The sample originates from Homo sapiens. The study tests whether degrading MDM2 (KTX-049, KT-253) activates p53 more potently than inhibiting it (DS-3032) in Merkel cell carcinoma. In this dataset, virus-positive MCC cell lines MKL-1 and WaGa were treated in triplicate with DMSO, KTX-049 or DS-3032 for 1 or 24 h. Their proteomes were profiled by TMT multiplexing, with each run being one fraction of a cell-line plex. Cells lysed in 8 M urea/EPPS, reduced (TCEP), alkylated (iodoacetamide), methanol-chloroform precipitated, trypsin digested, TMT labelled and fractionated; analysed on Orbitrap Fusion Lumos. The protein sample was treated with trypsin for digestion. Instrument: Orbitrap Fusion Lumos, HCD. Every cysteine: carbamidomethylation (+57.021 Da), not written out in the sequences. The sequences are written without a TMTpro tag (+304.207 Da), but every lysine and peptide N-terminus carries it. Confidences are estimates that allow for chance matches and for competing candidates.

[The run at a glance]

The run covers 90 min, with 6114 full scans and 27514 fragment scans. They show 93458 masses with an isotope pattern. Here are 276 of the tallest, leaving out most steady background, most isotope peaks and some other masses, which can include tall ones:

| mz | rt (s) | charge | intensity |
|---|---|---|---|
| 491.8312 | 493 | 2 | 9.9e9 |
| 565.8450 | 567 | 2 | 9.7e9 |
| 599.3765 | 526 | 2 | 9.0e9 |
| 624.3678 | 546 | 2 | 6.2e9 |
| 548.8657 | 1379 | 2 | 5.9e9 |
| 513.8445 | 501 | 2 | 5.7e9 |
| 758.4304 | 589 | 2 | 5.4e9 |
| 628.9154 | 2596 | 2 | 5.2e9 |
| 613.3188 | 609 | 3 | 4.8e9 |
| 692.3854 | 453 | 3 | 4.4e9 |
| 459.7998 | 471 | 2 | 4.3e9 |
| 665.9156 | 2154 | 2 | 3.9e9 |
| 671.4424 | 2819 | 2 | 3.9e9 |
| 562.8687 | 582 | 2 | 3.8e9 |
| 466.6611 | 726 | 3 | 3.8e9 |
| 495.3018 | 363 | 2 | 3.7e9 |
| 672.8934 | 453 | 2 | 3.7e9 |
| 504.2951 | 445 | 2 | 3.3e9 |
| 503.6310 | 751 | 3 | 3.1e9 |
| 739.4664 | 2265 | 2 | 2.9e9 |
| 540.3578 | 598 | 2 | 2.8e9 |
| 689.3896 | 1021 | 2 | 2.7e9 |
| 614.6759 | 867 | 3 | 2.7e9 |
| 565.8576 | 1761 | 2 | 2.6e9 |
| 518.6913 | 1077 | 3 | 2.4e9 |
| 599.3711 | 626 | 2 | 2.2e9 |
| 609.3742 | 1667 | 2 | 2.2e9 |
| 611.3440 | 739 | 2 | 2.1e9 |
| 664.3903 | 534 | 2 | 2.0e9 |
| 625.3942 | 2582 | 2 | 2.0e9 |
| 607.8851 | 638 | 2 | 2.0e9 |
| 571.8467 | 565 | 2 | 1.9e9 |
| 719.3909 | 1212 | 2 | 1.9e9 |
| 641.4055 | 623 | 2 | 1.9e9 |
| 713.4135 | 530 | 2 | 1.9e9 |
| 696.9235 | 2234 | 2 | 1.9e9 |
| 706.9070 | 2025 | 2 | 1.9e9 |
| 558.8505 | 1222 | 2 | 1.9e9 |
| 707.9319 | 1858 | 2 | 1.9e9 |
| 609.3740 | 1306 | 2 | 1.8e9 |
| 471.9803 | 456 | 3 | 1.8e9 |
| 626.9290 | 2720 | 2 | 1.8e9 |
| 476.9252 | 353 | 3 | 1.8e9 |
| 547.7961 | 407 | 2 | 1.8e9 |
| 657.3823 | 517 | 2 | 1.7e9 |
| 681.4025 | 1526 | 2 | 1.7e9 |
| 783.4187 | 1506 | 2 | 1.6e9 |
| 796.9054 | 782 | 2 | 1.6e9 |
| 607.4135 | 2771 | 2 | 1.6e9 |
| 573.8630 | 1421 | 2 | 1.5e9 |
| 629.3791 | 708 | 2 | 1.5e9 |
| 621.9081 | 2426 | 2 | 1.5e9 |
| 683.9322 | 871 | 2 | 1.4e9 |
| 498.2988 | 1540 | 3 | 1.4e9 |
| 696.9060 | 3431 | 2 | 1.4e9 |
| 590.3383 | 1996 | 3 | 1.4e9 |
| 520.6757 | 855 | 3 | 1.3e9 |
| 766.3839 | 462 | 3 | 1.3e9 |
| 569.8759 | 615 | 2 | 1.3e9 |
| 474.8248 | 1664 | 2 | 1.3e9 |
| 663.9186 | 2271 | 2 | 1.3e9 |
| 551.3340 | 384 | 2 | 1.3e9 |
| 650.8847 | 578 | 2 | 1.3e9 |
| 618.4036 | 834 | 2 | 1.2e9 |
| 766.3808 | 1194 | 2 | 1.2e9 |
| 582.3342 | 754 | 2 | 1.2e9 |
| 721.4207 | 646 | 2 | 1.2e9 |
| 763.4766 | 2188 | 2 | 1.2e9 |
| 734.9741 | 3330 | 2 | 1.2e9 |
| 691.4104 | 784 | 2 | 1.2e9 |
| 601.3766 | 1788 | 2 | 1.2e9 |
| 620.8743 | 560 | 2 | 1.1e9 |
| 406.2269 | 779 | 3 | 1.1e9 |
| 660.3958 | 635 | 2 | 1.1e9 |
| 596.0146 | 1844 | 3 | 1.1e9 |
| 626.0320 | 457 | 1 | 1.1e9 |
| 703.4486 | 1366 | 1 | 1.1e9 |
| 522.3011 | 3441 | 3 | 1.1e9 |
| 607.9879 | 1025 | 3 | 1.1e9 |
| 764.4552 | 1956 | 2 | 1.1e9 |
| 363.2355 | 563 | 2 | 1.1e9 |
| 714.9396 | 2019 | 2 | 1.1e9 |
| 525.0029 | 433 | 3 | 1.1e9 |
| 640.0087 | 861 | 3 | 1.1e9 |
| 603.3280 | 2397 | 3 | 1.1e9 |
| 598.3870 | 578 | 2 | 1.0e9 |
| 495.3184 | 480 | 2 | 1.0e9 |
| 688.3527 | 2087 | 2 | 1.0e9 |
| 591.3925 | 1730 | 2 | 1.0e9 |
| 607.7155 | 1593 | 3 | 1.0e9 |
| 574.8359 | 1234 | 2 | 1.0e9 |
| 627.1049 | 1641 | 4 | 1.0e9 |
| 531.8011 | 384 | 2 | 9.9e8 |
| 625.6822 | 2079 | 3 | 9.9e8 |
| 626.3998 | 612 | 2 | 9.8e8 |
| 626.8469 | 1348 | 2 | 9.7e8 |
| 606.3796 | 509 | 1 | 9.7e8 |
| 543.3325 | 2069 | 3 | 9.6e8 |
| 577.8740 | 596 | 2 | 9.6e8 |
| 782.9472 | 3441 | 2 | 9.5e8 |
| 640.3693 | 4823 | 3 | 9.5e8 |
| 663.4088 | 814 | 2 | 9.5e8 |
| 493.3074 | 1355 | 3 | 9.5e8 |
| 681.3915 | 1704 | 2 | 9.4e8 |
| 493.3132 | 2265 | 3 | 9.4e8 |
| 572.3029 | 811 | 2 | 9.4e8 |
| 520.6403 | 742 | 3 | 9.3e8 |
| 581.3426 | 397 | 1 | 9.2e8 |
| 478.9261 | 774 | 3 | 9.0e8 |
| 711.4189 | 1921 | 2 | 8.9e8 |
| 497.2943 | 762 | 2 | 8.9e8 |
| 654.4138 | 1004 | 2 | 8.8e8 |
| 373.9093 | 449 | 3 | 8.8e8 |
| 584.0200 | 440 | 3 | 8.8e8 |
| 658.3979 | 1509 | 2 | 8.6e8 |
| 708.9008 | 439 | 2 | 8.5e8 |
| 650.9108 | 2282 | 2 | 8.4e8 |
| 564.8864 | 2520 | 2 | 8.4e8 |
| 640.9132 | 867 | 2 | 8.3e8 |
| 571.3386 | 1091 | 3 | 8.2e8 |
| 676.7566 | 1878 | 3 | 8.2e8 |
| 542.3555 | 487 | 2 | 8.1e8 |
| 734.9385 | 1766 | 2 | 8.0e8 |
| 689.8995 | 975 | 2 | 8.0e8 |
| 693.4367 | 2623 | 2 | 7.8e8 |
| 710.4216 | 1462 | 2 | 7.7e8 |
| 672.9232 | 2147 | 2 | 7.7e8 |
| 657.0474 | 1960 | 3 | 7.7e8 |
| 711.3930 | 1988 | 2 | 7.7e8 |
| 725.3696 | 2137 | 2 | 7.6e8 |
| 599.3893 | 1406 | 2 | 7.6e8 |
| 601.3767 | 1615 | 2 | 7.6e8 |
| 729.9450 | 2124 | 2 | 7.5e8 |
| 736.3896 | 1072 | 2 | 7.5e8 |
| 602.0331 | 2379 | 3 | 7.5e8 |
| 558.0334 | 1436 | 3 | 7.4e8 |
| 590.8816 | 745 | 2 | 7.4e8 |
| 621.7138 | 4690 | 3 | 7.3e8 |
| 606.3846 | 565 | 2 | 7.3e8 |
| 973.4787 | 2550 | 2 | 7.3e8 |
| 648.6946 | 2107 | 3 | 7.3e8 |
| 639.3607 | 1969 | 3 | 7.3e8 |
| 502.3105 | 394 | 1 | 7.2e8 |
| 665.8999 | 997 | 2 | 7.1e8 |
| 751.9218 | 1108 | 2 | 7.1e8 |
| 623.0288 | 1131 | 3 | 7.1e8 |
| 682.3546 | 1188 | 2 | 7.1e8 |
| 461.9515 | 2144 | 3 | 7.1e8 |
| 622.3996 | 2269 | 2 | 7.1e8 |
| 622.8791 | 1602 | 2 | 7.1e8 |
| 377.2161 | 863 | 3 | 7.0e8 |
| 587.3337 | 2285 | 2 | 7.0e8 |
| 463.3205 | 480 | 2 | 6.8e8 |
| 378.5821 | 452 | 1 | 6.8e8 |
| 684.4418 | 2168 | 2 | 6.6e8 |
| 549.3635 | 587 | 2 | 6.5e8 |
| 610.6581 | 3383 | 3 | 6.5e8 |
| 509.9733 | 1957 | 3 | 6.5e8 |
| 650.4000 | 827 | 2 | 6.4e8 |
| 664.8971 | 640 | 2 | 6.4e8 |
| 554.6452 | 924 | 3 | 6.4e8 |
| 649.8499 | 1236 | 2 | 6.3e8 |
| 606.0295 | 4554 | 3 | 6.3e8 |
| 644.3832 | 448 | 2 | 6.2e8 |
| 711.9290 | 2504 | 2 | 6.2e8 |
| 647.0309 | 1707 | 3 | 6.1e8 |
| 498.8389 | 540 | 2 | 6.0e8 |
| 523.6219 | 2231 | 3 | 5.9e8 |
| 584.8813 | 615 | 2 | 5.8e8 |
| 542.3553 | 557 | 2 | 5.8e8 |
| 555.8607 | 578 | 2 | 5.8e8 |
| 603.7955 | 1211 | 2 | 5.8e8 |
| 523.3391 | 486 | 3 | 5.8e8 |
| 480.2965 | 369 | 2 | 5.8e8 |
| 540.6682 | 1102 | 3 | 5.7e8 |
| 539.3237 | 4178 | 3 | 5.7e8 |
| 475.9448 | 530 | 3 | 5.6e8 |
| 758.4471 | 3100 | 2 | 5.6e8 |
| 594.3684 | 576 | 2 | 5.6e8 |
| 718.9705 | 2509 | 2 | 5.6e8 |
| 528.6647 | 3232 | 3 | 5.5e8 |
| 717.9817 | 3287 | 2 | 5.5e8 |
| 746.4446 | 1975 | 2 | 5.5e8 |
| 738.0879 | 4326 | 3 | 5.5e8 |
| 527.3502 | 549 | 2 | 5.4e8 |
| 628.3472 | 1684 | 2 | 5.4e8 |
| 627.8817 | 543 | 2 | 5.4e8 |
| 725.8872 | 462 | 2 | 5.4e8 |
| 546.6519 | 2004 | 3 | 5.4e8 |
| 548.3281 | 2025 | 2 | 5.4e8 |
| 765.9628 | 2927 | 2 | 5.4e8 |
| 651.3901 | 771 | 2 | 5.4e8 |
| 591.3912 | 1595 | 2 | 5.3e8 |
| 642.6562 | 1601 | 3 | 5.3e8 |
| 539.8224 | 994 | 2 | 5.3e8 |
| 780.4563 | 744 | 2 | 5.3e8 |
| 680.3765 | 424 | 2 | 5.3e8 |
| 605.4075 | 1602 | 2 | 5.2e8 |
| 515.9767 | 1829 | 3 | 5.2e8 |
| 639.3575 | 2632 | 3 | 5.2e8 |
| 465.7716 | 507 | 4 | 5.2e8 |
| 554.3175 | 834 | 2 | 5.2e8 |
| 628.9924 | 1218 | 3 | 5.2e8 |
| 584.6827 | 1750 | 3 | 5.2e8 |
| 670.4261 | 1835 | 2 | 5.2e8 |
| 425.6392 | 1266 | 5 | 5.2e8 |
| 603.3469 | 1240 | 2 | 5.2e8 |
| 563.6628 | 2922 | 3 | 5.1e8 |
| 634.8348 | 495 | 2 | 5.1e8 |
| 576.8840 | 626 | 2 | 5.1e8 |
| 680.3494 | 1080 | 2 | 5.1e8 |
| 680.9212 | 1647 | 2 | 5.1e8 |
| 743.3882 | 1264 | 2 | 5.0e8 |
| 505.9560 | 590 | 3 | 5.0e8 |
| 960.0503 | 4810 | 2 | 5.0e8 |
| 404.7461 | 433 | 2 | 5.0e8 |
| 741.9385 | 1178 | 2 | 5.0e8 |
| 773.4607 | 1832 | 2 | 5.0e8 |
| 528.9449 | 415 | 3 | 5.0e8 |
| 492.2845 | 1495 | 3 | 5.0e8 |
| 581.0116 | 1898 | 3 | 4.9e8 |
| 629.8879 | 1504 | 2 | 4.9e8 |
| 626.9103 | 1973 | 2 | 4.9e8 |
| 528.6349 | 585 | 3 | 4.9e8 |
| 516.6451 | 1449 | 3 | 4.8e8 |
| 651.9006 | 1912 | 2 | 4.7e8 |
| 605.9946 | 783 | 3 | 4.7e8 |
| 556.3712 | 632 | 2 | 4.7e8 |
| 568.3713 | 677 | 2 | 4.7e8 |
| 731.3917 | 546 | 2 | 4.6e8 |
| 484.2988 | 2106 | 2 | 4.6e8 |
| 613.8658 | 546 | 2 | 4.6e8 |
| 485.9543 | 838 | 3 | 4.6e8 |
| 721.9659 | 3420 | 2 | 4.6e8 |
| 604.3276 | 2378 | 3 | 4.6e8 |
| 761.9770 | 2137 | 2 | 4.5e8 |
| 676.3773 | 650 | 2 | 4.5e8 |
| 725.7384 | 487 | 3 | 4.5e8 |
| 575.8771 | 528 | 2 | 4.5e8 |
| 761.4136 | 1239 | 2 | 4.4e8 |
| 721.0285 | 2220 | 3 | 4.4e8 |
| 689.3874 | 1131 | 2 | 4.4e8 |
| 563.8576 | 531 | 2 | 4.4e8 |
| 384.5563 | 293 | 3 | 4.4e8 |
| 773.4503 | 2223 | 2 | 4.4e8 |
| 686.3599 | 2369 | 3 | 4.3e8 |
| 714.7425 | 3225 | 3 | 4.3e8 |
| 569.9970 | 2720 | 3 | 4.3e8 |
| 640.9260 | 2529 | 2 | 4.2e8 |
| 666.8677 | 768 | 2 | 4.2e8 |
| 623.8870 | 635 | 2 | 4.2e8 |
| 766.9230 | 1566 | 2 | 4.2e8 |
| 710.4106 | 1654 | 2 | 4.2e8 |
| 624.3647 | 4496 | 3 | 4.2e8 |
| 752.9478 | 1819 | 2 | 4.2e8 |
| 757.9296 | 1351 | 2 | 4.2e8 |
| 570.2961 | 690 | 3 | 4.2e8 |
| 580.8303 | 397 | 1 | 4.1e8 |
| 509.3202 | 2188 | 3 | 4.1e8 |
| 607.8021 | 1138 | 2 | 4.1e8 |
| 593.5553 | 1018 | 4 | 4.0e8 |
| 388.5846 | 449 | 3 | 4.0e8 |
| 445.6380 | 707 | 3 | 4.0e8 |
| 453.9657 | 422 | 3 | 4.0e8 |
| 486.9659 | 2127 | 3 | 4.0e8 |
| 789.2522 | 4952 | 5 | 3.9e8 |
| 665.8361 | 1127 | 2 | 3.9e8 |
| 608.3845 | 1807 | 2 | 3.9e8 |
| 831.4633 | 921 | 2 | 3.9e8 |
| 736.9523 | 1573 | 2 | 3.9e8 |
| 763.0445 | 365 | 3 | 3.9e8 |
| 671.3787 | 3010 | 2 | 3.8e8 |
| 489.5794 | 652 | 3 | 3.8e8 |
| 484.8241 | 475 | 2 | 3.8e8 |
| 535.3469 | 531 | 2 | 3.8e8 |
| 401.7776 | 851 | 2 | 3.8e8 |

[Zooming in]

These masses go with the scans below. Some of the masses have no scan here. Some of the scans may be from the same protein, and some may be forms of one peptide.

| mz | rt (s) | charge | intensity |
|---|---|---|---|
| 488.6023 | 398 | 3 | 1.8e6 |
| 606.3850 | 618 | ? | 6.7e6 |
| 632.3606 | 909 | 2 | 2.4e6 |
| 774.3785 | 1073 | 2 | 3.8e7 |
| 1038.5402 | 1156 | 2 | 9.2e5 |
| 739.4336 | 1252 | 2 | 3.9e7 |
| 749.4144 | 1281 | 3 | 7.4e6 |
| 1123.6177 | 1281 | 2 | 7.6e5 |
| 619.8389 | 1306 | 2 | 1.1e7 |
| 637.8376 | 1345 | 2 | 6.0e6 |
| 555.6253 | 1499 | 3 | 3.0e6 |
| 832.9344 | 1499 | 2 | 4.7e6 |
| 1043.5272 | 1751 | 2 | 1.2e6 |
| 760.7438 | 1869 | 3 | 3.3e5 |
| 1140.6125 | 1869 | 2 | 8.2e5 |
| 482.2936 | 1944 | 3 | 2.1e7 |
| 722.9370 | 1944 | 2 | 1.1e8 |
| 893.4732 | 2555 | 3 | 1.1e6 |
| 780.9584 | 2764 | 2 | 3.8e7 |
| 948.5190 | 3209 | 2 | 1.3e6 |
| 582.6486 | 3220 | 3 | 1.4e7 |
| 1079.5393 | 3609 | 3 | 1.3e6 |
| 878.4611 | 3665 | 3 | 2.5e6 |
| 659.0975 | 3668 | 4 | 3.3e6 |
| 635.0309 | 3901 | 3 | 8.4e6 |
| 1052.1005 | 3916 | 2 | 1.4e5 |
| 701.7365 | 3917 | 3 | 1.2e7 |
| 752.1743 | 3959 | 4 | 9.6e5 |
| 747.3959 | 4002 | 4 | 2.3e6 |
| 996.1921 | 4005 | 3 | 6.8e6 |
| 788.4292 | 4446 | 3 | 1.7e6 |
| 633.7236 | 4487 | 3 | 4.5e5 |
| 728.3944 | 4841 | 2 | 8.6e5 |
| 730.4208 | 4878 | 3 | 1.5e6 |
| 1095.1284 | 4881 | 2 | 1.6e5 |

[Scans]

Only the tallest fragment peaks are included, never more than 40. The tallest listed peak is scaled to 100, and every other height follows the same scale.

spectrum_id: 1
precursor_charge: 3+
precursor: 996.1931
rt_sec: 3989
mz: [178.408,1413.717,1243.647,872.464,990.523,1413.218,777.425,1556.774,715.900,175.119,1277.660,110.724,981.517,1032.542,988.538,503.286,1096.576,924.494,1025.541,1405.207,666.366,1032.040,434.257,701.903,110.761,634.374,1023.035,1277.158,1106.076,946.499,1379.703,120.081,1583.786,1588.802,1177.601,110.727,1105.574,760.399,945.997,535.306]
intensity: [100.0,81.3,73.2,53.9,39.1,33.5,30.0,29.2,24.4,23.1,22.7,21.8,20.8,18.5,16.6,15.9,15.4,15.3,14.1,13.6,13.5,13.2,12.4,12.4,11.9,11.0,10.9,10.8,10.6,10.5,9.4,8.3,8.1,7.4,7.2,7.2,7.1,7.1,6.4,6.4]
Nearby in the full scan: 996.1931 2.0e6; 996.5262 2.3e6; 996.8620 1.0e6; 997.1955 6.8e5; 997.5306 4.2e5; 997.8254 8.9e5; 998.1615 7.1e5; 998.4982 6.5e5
Explained peaks: 120.08 = immonium F | 175.12 = y1 | 434.26 = b1 | 503.29 = b6^2 | 535.31 = b2 | 634.37 = b3 | 666.37 = b10^2 | 715.90 = b11^2 | 760.40 = y7-17 | 777.43 = y7 | 872.46 = b14^2 | 924.49 = y8 | 946.00 = b15^2 | 946.50 = b15^2 iso1 | 981.52 = b16^2 | 988.54 = b6-17 | 990.52 = prec-17^3 | 1023.04 = b17-18^2 | 1025.54 = y9 | 1032.04 = b17^2 | 1032.54 = b17^2 iso1 | 1096.58 = y10 | 1105.57 = b18^2 | 1106.08 = b18^2 iso1 | 1243.65 = y11 | 1277.16 = y24^2 | 1277.66 = y24^2 iso1 | 1556.77 = y14
Top hit: ETVSQRPGATVPTDFATFPSSAFLR
Assignment confidence: 0.99
Source protein: Dynactin subunit 1 (DCTN1, Q14203)

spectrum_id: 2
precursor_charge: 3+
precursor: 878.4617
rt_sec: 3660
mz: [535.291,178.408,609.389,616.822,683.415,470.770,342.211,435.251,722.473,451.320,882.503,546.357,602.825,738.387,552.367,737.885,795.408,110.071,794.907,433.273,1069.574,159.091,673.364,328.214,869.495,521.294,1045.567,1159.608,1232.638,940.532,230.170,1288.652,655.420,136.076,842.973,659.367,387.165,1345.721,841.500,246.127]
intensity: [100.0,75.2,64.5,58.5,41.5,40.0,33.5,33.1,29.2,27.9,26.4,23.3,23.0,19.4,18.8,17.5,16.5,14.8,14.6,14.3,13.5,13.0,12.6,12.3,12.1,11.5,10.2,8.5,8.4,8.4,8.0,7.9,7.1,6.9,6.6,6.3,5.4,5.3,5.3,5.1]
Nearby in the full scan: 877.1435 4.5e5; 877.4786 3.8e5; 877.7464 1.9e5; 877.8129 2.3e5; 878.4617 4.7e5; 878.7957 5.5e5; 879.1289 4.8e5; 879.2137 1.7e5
Explained peaks: 110.07 = immonium H | 136.08 = immonium Y | 159.09 = immonium W | 342.21 = b3^2 | 387.17 = internal WAE | 433.27 = b1 | 435.25 = b4^2 | 451.32 = y1 | 470.77 = b5^2 | 535.29 = b6^2 | 546.36 = b2 | 552.37 = y2 | 609.39 = y3 | 616.82 = b7^2 | 655.42 = a3 | 673.36 = b8^2 | 683.42 = b3 | 722.47 = y4 | 737.89 = b9^2 | 738.39 = b9^2 iso1 | 794.91 = b10^2 | 795.41 = b10^2 iso1 | 841.50 = a4 | 869.50 = b4 | 882.50 = y5 | 940.53 = b5 | 1045.57 = y6 | 1069.57 = b6 | 1159.61 = y7 | 1232.64 = b7 | 1288.65 = y8 | 1345.72 = b8
Top hit: QLHWAEYIENYCLGTK
Assignment confidence: 0.99
Source protein: Fatty acyl-CoA reductase 1 (FAR1, Q8WVX9)

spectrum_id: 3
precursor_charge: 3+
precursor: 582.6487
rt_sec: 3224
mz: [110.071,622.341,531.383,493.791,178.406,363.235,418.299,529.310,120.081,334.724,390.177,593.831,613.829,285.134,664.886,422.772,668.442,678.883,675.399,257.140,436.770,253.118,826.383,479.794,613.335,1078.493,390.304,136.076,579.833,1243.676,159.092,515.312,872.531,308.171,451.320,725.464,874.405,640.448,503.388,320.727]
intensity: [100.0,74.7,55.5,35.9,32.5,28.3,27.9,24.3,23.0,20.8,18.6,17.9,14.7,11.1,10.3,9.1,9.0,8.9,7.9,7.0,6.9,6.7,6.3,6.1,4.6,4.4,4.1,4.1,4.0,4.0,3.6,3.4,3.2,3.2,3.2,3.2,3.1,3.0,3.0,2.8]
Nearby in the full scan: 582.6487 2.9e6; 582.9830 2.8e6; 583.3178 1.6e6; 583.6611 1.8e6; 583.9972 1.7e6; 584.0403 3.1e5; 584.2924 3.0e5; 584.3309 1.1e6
Explained peaks: 110.07 = immonium H | 120.08 = immonium F | 253.12 = y2 | 257.14 = internal HF-28 | 285.13 = internal HF | 308.17 = internal LHG | 334.72 = b3^2 | 363.24 = b4^2 | 390.18 = y3 | 390.30 = a1 | 418.30 = b1 | 436.77 = b5^2 | 493.79 = b6^2 | 503.39 = a2 | 529.31 = b7^2 | 531.38 = b2 | 593.83 = b8^2 | 613.34 = b9-18^2 | 613.83 = b9-17^2 | 622.34 = b9^2 | 640.45 = a3 | 668.44 = b3 | 678.88 = b10^2 | 725.46 = b4 | 872.53 = b5 | 874.41 = y8 | 1078.49 = y10 | 1243.68 = b9
Top hit: LLHGFNAEGIHFS
Assignment confidence: 0.99
Source protein: Dimethyladenosine transferase (DIMT1, Q9UNQ2)

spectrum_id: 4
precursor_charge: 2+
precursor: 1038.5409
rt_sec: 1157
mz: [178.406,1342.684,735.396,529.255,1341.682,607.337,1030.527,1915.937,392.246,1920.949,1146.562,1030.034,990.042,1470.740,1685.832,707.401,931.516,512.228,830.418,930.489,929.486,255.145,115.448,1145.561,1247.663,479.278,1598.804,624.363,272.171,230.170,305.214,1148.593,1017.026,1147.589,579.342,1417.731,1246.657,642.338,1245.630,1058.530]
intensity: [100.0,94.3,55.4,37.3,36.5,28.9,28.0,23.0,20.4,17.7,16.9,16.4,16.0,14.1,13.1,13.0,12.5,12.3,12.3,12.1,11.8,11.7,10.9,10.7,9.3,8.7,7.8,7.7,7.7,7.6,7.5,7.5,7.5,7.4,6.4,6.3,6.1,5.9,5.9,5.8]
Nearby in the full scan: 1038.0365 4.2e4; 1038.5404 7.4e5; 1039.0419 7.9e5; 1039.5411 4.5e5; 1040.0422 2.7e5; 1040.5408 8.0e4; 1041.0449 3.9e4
Explained peaks: 255.15 = y2-17 | 272.17 = y2 | 305.21 = cleaved tag | 392.25 = b1 | 479.28 = b2 | 512.23 = y4-17 | 529.26 = y4 | 579.34 = a3 | 607.34 = b3 | 642.34 = y5 | 707.40 = a4 | 735.40 = b4 | 830.42 = y7 | 929.49 = y8 | 930.49 = y8 iso1 | 931.52 = b6 | 1030.03 = prec-17^2 | 1030.53 = prec-17^2 iso1 | 1058.53 = y9 | 1145.56 = y10 | 1147.59 = b8 | 1148.59 = b8 iso1 | 1246.66 = b9 | 1247.66 = b9 iso1 | 1341.68 = y12
Top hit: SSQQPVSEVSTIPCPR
Assignment confidence: 0.99
Source protein: Pericentriolar material 1 protein (PCM1, Q15154)

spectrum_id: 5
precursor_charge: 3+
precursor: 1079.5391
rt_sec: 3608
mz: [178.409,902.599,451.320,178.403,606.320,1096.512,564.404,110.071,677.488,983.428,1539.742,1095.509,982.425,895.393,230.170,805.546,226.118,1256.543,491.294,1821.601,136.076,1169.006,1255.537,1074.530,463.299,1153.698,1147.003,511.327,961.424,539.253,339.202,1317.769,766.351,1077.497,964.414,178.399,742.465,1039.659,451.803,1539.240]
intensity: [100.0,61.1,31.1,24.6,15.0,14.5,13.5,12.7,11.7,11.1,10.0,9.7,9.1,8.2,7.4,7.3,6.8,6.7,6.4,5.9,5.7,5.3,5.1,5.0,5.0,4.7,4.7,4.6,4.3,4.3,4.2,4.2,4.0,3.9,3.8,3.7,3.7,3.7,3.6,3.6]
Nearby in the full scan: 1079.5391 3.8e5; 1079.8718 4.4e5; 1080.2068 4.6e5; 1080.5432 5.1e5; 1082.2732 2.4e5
Explained peaks: 110.07 = immonium H | 136.08 = immonium Y | 226.12 = internal PQ | 339.20 = internal PQL | 451.32 = y1 | 451.80 = y5^2 | 463.30 = a1 | 491.29 = b1 | 564.40 = y2 | 606.32 = b2 | 677.49 = y3 | 766.35 = b3 | 805.55 = y4 | 895.39 = b4 | 902.60 = y5 | 964.41 = b5-18 | 982.43 = b5 | 983.43 = b5 iso1 | 1039.66 = y6 | 1077.50 = b6-18 | 1095.51 = b6 | 1153.70 = y7 | 1255.54 = b7 | 1256.54 = b7 iso1
Top hit: WDCESICSTYSNLYNHPQLIK
Assignment confidence: 0.99
Source protein: Protein LTV1 homolog (LTV1, Q96GA3)

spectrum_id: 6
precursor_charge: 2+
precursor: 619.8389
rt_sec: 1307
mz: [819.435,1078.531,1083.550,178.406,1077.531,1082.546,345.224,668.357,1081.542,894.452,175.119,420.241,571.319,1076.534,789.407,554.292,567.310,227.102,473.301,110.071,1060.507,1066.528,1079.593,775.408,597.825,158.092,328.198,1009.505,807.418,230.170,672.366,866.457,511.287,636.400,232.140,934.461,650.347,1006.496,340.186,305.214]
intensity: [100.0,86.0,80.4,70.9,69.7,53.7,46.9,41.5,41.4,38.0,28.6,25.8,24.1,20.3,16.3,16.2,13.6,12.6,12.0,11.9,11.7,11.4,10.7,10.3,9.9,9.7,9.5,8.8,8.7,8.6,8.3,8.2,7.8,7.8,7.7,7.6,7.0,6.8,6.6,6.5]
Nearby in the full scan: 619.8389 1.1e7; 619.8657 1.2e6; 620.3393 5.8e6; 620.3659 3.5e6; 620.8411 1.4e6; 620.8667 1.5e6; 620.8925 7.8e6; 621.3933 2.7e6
Explained peaks: 158.09 = y1-17 | 175.12 = y1 | 232.14 = y2 | 305.21 = cleaved tag | 328.20 = y3-17 | 340.19 = internal PEL | 345.22 = y3 | 420.24 = b1 | 554.29 = y5-17 | 567.31 = b2 | 571.32 = y5 | 650.35 = b3-18 | 668.36 = b3 | 672.37 = y6 | 819.44 = y7 | 866.46 = a5 | 894.45 = b5
Top hit: DFTPELGR
Assignment confidence: 0.99
Source protein: Gem-associated protein 2 (GEMIN2, O14893)

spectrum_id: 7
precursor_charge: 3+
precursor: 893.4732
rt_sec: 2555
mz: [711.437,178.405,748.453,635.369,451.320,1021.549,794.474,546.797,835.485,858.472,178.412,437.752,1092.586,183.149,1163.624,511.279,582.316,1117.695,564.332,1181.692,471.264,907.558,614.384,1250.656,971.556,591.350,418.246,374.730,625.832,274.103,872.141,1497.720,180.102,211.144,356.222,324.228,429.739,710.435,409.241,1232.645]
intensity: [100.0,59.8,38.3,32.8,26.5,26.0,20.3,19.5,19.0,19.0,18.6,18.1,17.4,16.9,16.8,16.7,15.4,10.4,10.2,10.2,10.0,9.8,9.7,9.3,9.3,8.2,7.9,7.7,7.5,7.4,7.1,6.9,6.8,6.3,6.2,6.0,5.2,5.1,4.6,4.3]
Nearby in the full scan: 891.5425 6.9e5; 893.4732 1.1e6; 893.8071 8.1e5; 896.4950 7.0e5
Explained peaks: 183.15 = internal PI-28 | 211.14 = internal PI | 274.10 = internal SGE | 324.23 = internal PII | 356.22 = y3^2 | 429.74 = y4^2 | 451.32 = y1 | 471.26 = internal PIIM(+15.99) | 564.33 = b3 | 591.35 = y7^2 | 614.38 = y2 | 635.37 = b4 | 711.44 = y3 | 748.45 = b5 | 794.47 = y4-64 | 835.49 = b6 | 858.47 = y4 | 872.14 = prec-64^3 | 907.56 = y5-64 | 971.56 = y5 | 1021.55 = b8 | 1092.59 = b9 | 1117.70 = y7-64 | 1163.62 = b10 | 1181.69 = y7 | 1232.65 = b11-18 | 1250.66 = b11 | 1497.72 = b13
Top hit: STAALSGEAASCSPIIM(+15.99)PYK
Assignment confidence: 0.99
Source protein: Ensconsin (MAP7, Q14244)

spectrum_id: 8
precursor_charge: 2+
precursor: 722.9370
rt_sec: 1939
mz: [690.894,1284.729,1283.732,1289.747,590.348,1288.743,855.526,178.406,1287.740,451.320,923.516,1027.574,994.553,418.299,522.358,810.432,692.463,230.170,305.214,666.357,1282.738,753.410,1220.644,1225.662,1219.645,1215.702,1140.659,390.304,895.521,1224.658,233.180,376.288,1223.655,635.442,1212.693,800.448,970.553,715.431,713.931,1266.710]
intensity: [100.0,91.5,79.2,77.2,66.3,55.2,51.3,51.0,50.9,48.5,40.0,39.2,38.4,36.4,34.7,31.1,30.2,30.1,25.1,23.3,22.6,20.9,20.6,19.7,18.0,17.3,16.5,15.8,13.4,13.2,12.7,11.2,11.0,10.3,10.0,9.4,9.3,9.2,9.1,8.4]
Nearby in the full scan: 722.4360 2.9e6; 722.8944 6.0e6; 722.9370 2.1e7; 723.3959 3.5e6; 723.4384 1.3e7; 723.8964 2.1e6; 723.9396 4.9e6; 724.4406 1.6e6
Explained peaks: 305.21 = cleaved tag | 390.30 = a1 | 418.30 = b1 | 451.32 = y1 | 522.36 = y2 | 590.35 = b3 | 635.44 = y3 | 692.46 = y4 | 713.93 = prec-18^2 | 753.41 = b4 | 810.43 = b5 | 855.53 = y5 | 895.52 = a6 | 923.52 = b6 | 970.55 = y6 | 994.55 = b7 | 1027.57 = y7
Top hit: LGDYGLAK
Assignment confidence: 0.99
Source protein: Serine/threonine-protein kinase Nek9 (NEK9, Q8TD19)

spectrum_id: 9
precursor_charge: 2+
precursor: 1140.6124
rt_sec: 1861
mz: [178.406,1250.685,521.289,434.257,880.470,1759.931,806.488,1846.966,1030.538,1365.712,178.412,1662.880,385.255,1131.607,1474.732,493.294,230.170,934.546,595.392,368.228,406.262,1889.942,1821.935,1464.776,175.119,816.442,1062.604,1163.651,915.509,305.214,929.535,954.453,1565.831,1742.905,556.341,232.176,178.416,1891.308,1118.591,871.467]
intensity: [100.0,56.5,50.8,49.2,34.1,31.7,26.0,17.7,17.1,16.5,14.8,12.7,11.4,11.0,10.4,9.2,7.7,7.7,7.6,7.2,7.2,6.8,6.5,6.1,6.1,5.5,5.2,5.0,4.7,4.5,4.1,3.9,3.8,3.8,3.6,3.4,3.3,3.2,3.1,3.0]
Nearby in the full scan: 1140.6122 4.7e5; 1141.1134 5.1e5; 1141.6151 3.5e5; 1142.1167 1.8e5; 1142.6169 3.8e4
Explained peaks: 175.12 = y1 | 305.21 = cleaved tag | 368.23 = y3-17 | 385.26 = y3 | 406.26 = a1 | 434.26 = b1 | 493.29 = a2 | 521.29 = b2 | 595.39 = y5 | 806.49 = y7 | 816.44 = b5 | 871.47 = y16-18^2 | 880.47 = y16^2 | 915.51 = b6 | 934.55 = y8 | 1030.54 = b7 | 1062.60 = y9 | 1131.61 = prec-18^2 | 1163.65 = y10 | 1250.69 = y11 | 1365.71 = y12 | 1464.78 = y13 | 1474.73 = b11 | 1565.83 = y14 | 1662.88 = y15 | 1742.91 = y16-17 | 1759.93 = y16 | 1846.97 = y17
Top hit: ESPPTVDSTQQPNPLPLR
Assignment confidence: 0.99
Source protein: Pericentriolar material 1 protein (PCM1, Q15154)

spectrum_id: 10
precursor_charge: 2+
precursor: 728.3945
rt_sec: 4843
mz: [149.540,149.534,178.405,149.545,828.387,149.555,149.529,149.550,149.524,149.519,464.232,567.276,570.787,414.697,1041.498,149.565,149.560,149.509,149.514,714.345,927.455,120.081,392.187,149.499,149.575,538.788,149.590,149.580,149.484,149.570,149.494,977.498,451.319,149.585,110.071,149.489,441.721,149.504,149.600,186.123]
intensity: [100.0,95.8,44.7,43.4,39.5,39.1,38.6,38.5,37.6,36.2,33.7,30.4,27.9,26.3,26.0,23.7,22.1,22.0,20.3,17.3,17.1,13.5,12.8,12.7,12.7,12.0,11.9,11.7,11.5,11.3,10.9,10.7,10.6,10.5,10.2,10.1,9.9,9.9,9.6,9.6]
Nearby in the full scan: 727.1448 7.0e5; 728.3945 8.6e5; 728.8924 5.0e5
Explained peaks: 120.08 = immonium F | 567.28 = b2 | 714.35 = b3 | 828.39 = b4 | 927.46 = b5 | 977.50 = b6-64 | 1041.50 = b6
Top hit: DM(+15.99)FNVNVLAL
Assignment confidence: 0.70
Source protein: Dehydrogenase/reductase SDR family member 11 (DHRS11, Q6UWP2), if the peptide is right

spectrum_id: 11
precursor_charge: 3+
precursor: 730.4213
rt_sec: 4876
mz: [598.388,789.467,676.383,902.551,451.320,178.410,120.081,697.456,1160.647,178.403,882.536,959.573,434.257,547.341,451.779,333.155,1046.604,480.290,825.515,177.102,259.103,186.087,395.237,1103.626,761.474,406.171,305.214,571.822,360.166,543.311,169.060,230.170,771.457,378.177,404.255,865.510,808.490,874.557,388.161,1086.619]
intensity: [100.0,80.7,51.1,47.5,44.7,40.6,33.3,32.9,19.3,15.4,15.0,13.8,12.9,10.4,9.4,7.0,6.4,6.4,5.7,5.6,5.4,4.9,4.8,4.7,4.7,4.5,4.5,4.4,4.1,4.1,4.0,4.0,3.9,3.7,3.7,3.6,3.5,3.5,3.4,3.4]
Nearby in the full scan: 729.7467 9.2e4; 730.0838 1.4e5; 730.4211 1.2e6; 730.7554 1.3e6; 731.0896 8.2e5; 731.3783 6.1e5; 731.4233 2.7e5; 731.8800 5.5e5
Explained peaks: 120.08 = immonium F | 186.09 = internal GQ | 259.10 = internal GSGG | 305.21 = cleaved tag | 333.16 = internal FGQ | 434.26 = b1 | 451.32 = y1 | 547.34 = b2 | 598.39 = y2 | 676.38 = b3 | 697.46 = y3 | 761.47 = a4 | 771.46 = b4-18 | 789.47 = b4 | 808.49 = y4-17 | 825.52 = y4 | 865.51 = y5-17 | 874.56 = a5 | 882.54 = y5 | 902.55 = b5 | 959.57 = b6 | 1046.60 = b7 | 1086.62 = y7 | 1103.63 = b8 | 1160.65 = b9
Top hit: EIELIGSGGFGQVFK
Assignment confidence: 0.99
Source protein: Interferon-induced, double-stranded RNA-activated protein kinase (EIF2AK2, P19525)

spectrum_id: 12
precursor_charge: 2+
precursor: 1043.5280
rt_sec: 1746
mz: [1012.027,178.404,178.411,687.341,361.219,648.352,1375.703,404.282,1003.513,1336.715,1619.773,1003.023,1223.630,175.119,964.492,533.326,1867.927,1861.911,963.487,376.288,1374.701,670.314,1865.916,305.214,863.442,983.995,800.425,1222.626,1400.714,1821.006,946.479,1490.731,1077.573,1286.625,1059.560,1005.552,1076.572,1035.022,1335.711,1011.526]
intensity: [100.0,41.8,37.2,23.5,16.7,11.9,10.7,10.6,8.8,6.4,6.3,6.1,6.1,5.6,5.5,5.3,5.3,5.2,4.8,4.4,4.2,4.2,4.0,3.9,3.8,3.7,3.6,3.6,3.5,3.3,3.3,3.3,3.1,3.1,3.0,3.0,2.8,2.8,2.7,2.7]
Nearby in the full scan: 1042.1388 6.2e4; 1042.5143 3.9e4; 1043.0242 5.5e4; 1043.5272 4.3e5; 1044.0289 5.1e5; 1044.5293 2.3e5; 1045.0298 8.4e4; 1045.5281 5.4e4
Explained peaks: 175.12 = y1 | 305.21 = cleaved tag | 361.22 = y3 | 376.29 = a1 | 404.28 = b1 | 533.33 = b2 | 648.35 = b3 | 670.31 = y6-17 | 687.34 = y6 | 800.43 = y7 | 863.44 = b5 | 946.48 = b6-64 | 963.49 = y8 | 964.49 = y8 iso1 | 1011.53 = prec-64^2 | 1059.56 = b7-64 | 1076.57 = y9 | 1077.57 = y9 iso1 | 1222.63 = b8-64 | 1286.63 = b8 | 1335.71 = b9-64 | 1374.70 = y12-64
Top hit: VEDTNM(+15.99)IYIPNDSVR
Assignment confidence: 0.99
Source protein: Polyphosphoinositide phosphatase (FIG4, Q92562)

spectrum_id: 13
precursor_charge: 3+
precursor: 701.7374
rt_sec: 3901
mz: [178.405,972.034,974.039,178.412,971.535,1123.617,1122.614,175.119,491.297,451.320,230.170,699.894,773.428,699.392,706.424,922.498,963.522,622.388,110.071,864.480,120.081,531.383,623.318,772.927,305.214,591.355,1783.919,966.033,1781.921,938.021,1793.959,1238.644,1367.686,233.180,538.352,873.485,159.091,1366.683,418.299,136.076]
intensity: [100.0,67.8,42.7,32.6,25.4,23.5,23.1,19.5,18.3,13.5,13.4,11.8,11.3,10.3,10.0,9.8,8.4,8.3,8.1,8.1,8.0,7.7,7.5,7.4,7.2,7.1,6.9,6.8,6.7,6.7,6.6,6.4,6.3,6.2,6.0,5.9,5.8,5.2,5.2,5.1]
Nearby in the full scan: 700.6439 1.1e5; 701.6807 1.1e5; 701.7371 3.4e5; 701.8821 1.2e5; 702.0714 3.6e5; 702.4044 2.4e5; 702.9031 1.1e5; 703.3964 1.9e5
Explained peaks: 120.08 = immonium F | 175.12 = y1 | 305.21 = cleaved tag | 491.30 = b3^2 | 591.36 = b5^2 | 699.39 = b7^2 | 699.89 = b7^2 iso1 | 706.42 = y6 | 772.93 = b8^2 | 773.43 = b8^2 iso1 | 922.50 = y8 | 1122.61 = y10 | 1123.62 = y10 iso1 | 1366.68 = y12 | 1367.69 = y12 iso1
Top hit: KEDSISEFLSLAR
Assignment confidence: 0.99
Source protein: G patch domain-containing protein 1 (GPATCH1, Q9BRR8)

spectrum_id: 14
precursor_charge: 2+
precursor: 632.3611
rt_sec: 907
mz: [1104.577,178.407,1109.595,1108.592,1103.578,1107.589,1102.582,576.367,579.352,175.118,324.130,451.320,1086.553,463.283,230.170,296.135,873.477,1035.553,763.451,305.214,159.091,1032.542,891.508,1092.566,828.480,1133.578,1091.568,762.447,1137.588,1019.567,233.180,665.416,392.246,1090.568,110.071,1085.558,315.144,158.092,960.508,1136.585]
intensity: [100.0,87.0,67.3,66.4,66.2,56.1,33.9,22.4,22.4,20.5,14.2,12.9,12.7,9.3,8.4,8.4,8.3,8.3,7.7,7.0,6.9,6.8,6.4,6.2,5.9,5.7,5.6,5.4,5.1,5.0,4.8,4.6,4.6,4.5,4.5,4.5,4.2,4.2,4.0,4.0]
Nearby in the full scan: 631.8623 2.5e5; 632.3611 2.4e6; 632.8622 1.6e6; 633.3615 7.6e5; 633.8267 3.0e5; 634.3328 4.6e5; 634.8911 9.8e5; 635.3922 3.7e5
Explained peaks: 158.09 = y1-17 | 159.09 = immonium W | 175.12 = y1 | 305.21 = cleaved tag | 392.25 = b1 | 463.28 = b2 | 576.37 = b3 | 762.45 = b4 | 873.48 = b5-17
Top hit: SAIWQQAR
Assignment confidence: 0.75
Source protein: Protein arginine N-methyltransferase 6 (PRMT6, Q96LA8), if the peptide is right

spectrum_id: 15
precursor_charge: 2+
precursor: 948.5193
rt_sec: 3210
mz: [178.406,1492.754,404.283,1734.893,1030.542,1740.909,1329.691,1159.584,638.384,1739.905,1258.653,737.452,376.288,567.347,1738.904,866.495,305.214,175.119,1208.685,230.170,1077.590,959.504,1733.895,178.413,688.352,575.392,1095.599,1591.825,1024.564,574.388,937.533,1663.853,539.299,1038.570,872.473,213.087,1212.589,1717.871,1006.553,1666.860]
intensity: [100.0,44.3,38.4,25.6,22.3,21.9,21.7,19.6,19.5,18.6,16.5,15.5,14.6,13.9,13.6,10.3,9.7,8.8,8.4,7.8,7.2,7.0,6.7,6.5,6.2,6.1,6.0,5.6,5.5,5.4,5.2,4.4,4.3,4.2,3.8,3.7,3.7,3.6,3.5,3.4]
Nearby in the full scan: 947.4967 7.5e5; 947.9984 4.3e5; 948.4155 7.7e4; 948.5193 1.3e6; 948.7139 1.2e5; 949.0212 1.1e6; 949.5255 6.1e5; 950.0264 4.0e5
Explained peaks: 175.12 = y1 | 305.21 = cleaved tag | 376.29 = a1 | 404.28 = b1 | 567.35 = b2 | 638.38 = b3 | 688.35 = y5 | 737.45 = b4 | 866.50 = b5 | 872.47 = y7 | 937.53 = b6 | 959.50 = y8 | 1006.55 = b7-18 | 1024.56 = b7 | 1030.54 = y9 | 1077.59 = b8-18 | 1095.60 = b8 | 1159.58 = y10 | 1208.69 = b9 | 1258.65 = y11 | 1329.69 = y12 | 1492.75 = y13
Top hit: VYAVEASAIWQQAR
Assignment confidence: 0.99
Source protein: Protein arginine N-methyltransferase 6 (PRMT6, Q96LA8)

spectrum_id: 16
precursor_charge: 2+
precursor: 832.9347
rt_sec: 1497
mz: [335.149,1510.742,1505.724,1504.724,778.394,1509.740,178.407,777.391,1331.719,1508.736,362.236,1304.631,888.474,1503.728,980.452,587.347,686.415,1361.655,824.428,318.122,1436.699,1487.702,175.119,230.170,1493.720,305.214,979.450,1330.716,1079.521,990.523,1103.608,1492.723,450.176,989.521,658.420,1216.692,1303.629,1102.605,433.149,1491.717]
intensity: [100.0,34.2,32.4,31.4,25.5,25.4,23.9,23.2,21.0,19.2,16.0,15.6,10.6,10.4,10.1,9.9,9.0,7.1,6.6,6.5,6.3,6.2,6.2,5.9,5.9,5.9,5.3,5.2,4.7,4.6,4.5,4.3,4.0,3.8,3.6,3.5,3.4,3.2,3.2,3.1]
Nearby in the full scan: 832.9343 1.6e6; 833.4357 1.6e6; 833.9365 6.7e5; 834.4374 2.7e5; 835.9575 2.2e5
Explained peaks: 175.12 = y1 | 305.21 = cleaved tag | 318.12 = y2-17 | 335.15 = y2 | 362.24 = b1 | 433.15 = y3-17 | 450.18 = y3 | 587.35 = b3 | 658.42 = a4 | 686.42 = b4 | 777.39 = y6 | 888.47 = b6 | 979.45 = y8 | 989.52 = b7 | 990.52 = b7 iso1 | 1102.61 = b8 | 1303.63 = y11 | 1330.72 = b10
Top hit: GPQVSDTLLDCR
Assignment confidence: 0.99
Source protein: Dynactin subunit 1 (DCTN1, Q14203)

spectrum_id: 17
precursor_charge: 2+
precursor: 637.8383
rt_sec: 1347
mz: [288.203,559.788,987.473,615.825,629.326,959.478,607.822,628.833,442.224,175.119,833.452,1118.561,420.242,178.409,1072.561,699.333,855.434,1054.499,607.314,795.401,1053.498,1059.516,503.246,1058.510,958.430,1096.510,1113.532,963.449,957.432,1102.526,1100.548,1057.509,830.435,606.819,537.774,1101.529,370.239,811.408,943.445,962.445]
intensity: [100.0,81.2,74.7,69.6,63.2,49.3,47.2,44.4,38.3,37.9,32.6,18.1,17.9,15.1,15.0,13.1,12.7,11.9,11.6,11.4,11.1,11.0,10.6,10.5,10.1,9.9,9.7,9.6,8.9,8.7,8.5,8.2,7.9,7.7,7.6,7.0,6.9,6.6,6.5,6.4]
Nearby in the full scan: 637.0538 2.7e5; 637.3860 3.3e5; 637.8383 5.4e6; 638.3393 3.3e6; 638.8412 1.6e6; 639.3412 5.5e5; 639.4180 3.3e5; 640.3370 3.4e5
Explained peaks: none made
Top hit: no reliable match

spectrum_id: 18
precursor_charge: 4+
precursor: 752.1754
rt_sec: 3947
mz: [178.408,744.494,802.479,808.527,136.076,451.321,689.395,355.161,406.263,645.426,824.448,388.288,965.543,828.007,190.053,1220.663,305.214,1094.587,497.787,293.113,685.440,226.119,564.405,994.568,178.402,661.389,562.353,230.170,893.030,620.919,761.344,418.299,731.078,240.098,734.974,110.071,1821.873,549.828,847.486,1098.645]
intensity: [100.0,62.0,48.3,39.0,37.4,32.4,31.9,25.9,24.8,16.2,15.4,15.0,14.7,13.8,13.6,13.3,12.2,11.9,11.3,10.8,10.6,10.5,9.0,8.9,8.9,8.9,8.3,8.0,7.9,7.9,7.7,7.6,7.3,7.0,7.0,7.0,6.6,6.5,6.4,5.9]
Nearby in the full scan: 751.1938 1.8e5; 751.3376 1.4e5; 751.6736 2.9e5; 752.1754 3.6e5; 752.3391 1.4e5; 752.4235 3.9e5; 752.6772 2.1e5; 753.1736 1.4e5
Explained peaks: 136.08 = immonium Y | 293.11 = internal YE | 305.21 = cleaved tag | 406.26 = b1 | 451.32 = y1 | 562.35 = internal EK | 564.41 = y2 | 620.92 = y5^2 | 685.44 = y6^2 | 689.40 = b3 | 734.97 = y7^2 | 802.48 = b4 | 808.53 = y4 | 828.01 = y9^2 | 965.54 = b5 | 1094.59 = b6
Top hit: TPWLYEQEGEVEKPFIK
Assignment confidence: 0.99
Source protein: Pericentriolar material 1 protein (PCM1, Q15154)

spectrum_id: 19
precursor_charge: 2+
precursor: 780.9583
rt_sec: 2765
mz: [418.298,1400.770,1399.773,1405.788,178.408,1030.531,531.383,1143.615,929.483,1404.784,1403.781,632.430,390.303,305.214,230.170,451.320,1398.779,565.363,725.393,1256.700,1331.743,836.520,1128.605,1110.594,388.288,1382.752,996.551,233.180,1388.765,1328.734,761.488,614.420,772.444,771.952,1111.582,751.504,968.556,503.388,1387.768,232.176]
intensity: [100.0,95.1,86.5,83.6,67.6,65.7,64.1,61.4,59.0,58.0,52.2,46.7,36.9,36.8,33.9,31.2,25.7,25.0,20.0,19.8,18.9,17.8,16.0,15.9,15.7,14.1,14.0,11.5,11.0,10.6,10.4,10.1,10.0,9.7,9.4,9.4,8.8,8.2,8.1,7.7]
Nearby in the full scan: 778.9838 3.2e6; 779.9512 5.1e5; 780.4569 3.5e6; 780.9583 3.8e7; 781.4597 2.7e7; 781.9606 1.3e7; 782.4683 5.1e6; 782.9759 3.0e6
Explained peaks: 305.21 = cleaved tag | 390.30 = a1 | 418.30 = b1 | 451.32 = y1 | 503.39 = a2 | 531.38 = b2 | 565.36 = y2 | 614.42 = b3-18 | 632.43 = b3 | 725.39 = y3 | 761.49 = b4-18 | 771.95 = prec-18^2 | 772.44 = prec-17^2 | 836.52 = b5 | 929.48 = y5 | 968.56 = a6 | 996.55 = b6 | 1030.53 = y6 | 1110.59 = b7 | 1143.62 = y7
Top hit: LLTFGCNK
Assignment confidence: 0.99
Source protein: Serine/threonine-protein kinase Nek9 (NEK9, Q8TD19)

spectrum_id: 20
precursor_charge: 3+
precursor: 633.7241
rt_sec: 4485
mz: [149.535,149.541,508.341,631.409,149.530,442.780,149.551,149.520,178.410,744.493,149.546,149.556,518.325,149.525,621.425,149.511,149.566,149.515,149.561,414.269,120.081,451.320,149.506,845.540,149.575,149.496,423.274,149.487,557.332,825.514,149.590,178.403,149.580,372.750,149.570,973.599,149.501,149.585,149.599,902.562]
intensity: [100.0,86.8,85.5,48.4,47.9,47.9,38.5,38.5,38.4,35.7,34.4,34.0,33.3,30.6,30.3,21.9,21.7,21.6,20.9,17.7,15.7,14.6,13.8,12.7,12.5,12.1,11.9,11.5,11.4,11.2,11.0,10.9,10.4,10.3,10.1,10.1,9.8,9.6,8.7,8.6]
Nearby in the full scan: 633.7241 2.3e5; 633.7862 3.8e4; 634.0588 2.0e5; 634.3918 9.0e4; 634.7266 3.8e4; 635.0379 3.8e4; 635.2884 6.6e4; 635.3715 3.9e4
Explained peaks: 120.08 = immonium F | 451.32 = y1 | 508.34 = y2 | 518.33 = b2 | 621.43 = y3 | 631.41 = b3 | 744.49 = b4 | 825.51 = y5 | 845.54 = b5 | 902.56 = b6 | 973.60 = b7
Top hit: NVLLTGATGFLGK
Assignment confidence: 0.99
Source protein: Fatty acyl-CoA reductase 1 (FAR1, Q8WVX9)

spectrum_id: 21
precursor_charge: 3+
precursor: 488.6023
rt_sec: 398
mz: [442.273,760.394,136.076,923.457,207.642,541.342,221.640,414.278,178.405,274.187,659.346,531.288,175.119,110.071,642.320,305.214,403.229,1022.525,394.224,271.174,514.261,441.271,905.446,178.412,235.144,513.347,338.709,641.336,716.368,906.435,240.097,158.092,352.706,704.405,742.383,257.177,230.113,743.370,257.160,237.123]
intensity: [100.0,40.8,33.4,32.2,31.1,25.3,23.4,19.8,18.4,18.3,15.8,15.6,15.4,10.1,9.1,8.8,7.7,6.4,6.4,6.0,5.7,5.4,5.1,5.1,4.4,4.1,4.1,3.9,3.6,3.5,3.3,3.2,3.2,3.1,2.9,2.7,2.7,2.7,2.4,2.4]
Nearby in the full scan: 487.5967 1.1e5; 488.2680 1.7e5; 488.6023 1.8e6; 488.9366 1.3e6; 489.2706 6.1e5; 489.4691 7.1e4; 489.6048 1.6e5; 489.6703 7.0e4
Explained peaks: 110.07 = immonium H | 136.08 = immonium Y | 158.09 = y1-17 | 175.12 = y1 | 221.64 = b1^2 | 230.11 = internal TQ | 257.16 = y2-17 | 271.17 = b2^2 | 274.19 = y2 | 305.21 = cleaved tag | 352.71 = b3^2 | 394.22 = b4-18^2 | 403.23 = y3 | 414.28 = a1 | 442.27 = b1 | 513.35 = a2 | 514.26 = y4-17 | 531.29 = y4 | 541.34 = b2 | 641.34 = y5-18 | 642.32 = y5-17 | 659.35 = y5 | 704.41 = b3 | 742.38 = y6-18 | 743.37 = y6-17 | 760.39 = y6 | 905.45 = y7-18 | 906.44 = y7-17 | 923.46 = y7 | 1022.53 = y8
Top hit: HVYTQQEVR
Assignment confidence: 0.99
Source protein: Polyphosphoinositide phosphatase (FIG4, Q92562)

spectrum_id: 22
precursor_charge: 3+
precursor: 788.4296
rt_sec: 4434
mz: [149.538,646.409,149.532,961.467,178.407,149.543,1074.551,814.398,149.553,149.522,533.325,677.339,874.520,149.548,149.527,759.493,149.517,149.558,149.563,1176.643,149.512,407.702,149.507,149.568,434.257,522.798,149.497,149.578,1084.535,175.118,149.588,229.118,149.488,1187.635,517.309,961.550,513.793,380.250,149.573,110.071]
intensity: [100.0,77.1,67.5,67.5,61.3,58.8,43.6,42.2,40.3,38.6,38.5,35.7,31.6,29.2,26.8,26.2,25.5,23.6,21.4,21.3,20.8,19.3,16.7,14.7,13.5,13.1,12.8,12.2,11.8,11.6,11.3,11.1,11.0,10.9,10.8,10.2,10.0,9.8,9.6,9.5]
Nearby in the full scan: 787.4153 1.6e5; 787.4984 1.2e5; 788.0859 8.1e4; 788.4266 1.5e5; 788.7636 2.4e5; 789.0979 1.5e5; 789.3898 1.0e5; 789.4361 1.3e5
Explained peaks: 110.07 = immonium H | 175.12 = y1 | 229.12 = internal ID | 407.70 = y7^2 | 434.26 = b1 | 517.31 = y5 | 533.33 = b2 | 646.41 = b3 | 677.34 = y6 | 759.49 = b4 | 814.40 = y7 | 874.52 = b5 | 961.47 = y8 | 961.55 = b6 | 1074.55 = y9 | 1176.64 = b8 | 1187.64 = y10
Top hit: EVIIDSTNIIFHCAATVR
Assignment confidence: 0.99
Source protein: Fatty acyl-CoA reductase 1 (FAR1, Q8WVX9)

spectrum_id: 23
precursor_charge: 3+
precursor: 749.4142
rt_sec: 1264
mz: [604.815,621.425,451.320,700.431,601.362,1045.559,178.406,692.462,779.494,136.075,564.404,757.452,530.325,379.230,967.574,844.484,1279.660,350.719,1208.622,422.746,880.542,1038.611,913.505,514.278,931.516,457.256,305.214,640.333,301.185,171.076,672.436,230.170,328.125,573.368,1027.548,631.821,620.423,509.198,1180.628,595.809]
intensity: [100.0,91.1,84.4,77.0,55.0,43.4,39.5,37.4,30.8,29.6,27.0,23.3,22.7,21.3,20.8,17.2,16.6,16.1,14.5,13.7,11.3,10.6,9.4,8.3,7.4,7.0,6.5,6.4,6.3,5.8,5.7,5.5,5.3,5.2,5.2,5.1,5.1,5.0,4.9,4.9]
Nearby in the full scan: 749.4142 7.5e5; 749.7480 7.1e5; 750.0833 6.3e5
Explained peaks: 136.08 = immonium Y | 305.21 = cleaved tag | 451.32 = y1 | 530.33 = b2 | 564.40 = y2 | 573.37 = a3 | 601.36 = b3 | 621.43 = y3 | 672.44 = a4 | 692.46 = y4 | 700.43 = b4 | 757.45 = b5 | 779.49 = y5 | 844.48 = b6 | 880.54 = y6 | 913.51 = b7-18 | 931.52 = b7 | 967.57 = y7 | 1027.55 = b8-18 | 1038.61 = y8 | 1045.56 = b8 | 1180.63 = a9 | 1208.62 = b9 | 1279.66 = b10
Top hit: PQAVGSSNYASTSAGLK
Assignment confidence: 0.99
Source protein: BRISC complex subunit Abraxas 2 (ABRAXAS2, Q15018)

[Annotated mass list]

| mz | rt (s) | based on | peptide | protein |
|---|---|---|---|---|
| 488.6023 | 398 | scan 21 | HVYTQQEVR | FIG4 |
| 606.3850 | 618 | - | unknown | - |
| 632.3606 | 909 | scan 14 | SAIWQQAR (uncertain) | PRMT6, if the peptide is right |
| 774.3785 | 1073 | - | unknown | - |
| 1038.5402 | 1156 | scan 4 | SSQQPVSEVSTIPCPR | PCM1 |
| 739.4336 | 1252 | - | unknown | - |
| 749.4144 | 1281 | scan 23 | PQAVGSSNYASTSAGLK | ABRAXAS2 |
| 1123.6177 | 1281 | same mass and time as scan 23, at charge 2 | PQAVGSSNYASTSAGLK | ABRAXAS2 |
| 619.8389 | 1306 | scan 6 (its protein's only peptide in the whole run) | DFTPELGR | GEMIN2 (rests on one peptide) |
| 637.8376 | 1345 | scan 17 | unknown | - |
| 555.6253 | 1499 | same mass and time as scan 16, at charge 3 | GPQVSDTLLDCR | DCTN1 |
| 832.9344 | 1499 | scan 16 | GPQVSDTLLDCR | DCTN1 |
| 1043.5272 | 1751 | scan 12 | VEDTNM(+15.99)IYIPNDSVR | FIG4 |
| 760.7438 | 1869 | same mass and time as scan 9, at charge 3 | ESPPTVDSTQQPNPLPLR | PCM1 |
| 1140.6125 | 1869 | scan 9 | ESPPTVDSTQQPNPLPLR | PCM1 |
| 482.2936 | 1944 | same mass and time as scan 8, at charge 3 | LGDYGLAK | NEK9 |
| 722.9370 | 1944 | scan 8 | LGDYGLAK | NEK9 |
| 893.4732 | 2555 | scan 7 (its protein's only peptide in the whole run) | STAALSGEAASCSPIIM(+15.99)PYK | MAP7 (rests on one peptide) |
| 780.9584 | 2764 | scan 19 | LLTFGCNK | NEK9 |
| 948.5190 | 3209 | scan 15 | VYAVEASAIWQQAR | PRMT6 |
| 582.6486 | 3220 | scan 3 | LLHGFNAEGIHFS | DIMT1 |
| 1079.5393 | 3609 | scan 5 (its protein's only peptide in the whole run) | WDCESICSTYSNLYNHPQLIK | LTV1 (rests on one peptide) |
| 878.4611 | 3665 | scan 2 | QLHWAEYIENYCLGTK | FAR1 |
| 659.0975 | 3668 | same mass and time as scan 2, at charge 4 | QLHWAEYIENYCLGTK | FAR1 |
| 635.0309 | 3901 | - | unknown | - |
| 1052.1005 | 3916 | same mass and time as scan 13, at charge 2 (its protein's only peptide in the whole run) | KEDSISEFLSLAR | GPATCH1 (rests on one peptide) |
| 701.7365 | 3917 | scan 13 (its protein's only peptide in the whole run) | KEDSISEFLSLAR | GPATCH1 (rests on one peptide) |
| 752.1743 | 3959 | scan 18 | TPWLYEQEGEVEKPFIK | PCM1 |
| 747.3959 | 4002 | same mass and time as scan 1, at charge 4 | ETVSQRPGATVPTDFATFPSSAFLR | DCTN1 |
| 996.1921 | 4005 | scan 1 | ETVSQRPGATVPTDFATFPSSAFLR | DCTN1 |
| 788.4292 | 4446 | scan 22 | EVIIDSTNIIFHCAATVR | FAR1 |
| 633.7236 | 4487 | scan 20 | NVLLTGATGFLGK | FAR1 |
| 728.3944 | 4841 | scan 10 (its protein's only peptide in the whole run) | DM(+15.99)FNVNVLAL (uncertain) | DHRS11, if the peptide is right (rests on one peptide) |
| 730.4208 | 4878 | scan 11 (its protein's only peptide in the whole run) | EIELIGSGGFGQVFK | EIF2AK2 (rests on one peptide) |
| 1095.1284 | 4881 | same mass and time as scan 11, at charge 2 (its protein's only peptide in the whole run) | EIELIGSGGFGQVFK | EIF2AK2 (rests on one peptide) |

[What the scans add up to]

- Scans 1 and 16: 2 peptides of Dynactin subunit 1 (DCTN1, Q14203). These scans cover residues 820-831 and 1209-1233 of its 1278 residues.
- Scans 2, 20 and 22: 3 peptides of Fatty acyl-CoA reductase 1 (FAR1, Q8WVX9). These scans cover residues 12-24, 99-116 and 427-442 of its 515 residues.
- Scans 4, 9 and 18: 3 peptides of Pericentriolar material 1 protein (PCM1, Q15154). These scans cover residues 1209-1225, 1572-1587 and 1890-1907 of its 2024 residues.
- Scans 8 and 19: 2 peptides of Serine/threonine-protein kinase Nek9 (NEK9, Q8TD19). These scans cover residues 192-199 and 618-625 of its 979 residues.
- Scans 12 and 21: 2 peptides of Polyphosphoinositide phosphatase (FIG4, Q92562). These scans cover residues 56-64 and 127-141 of its 907 residues.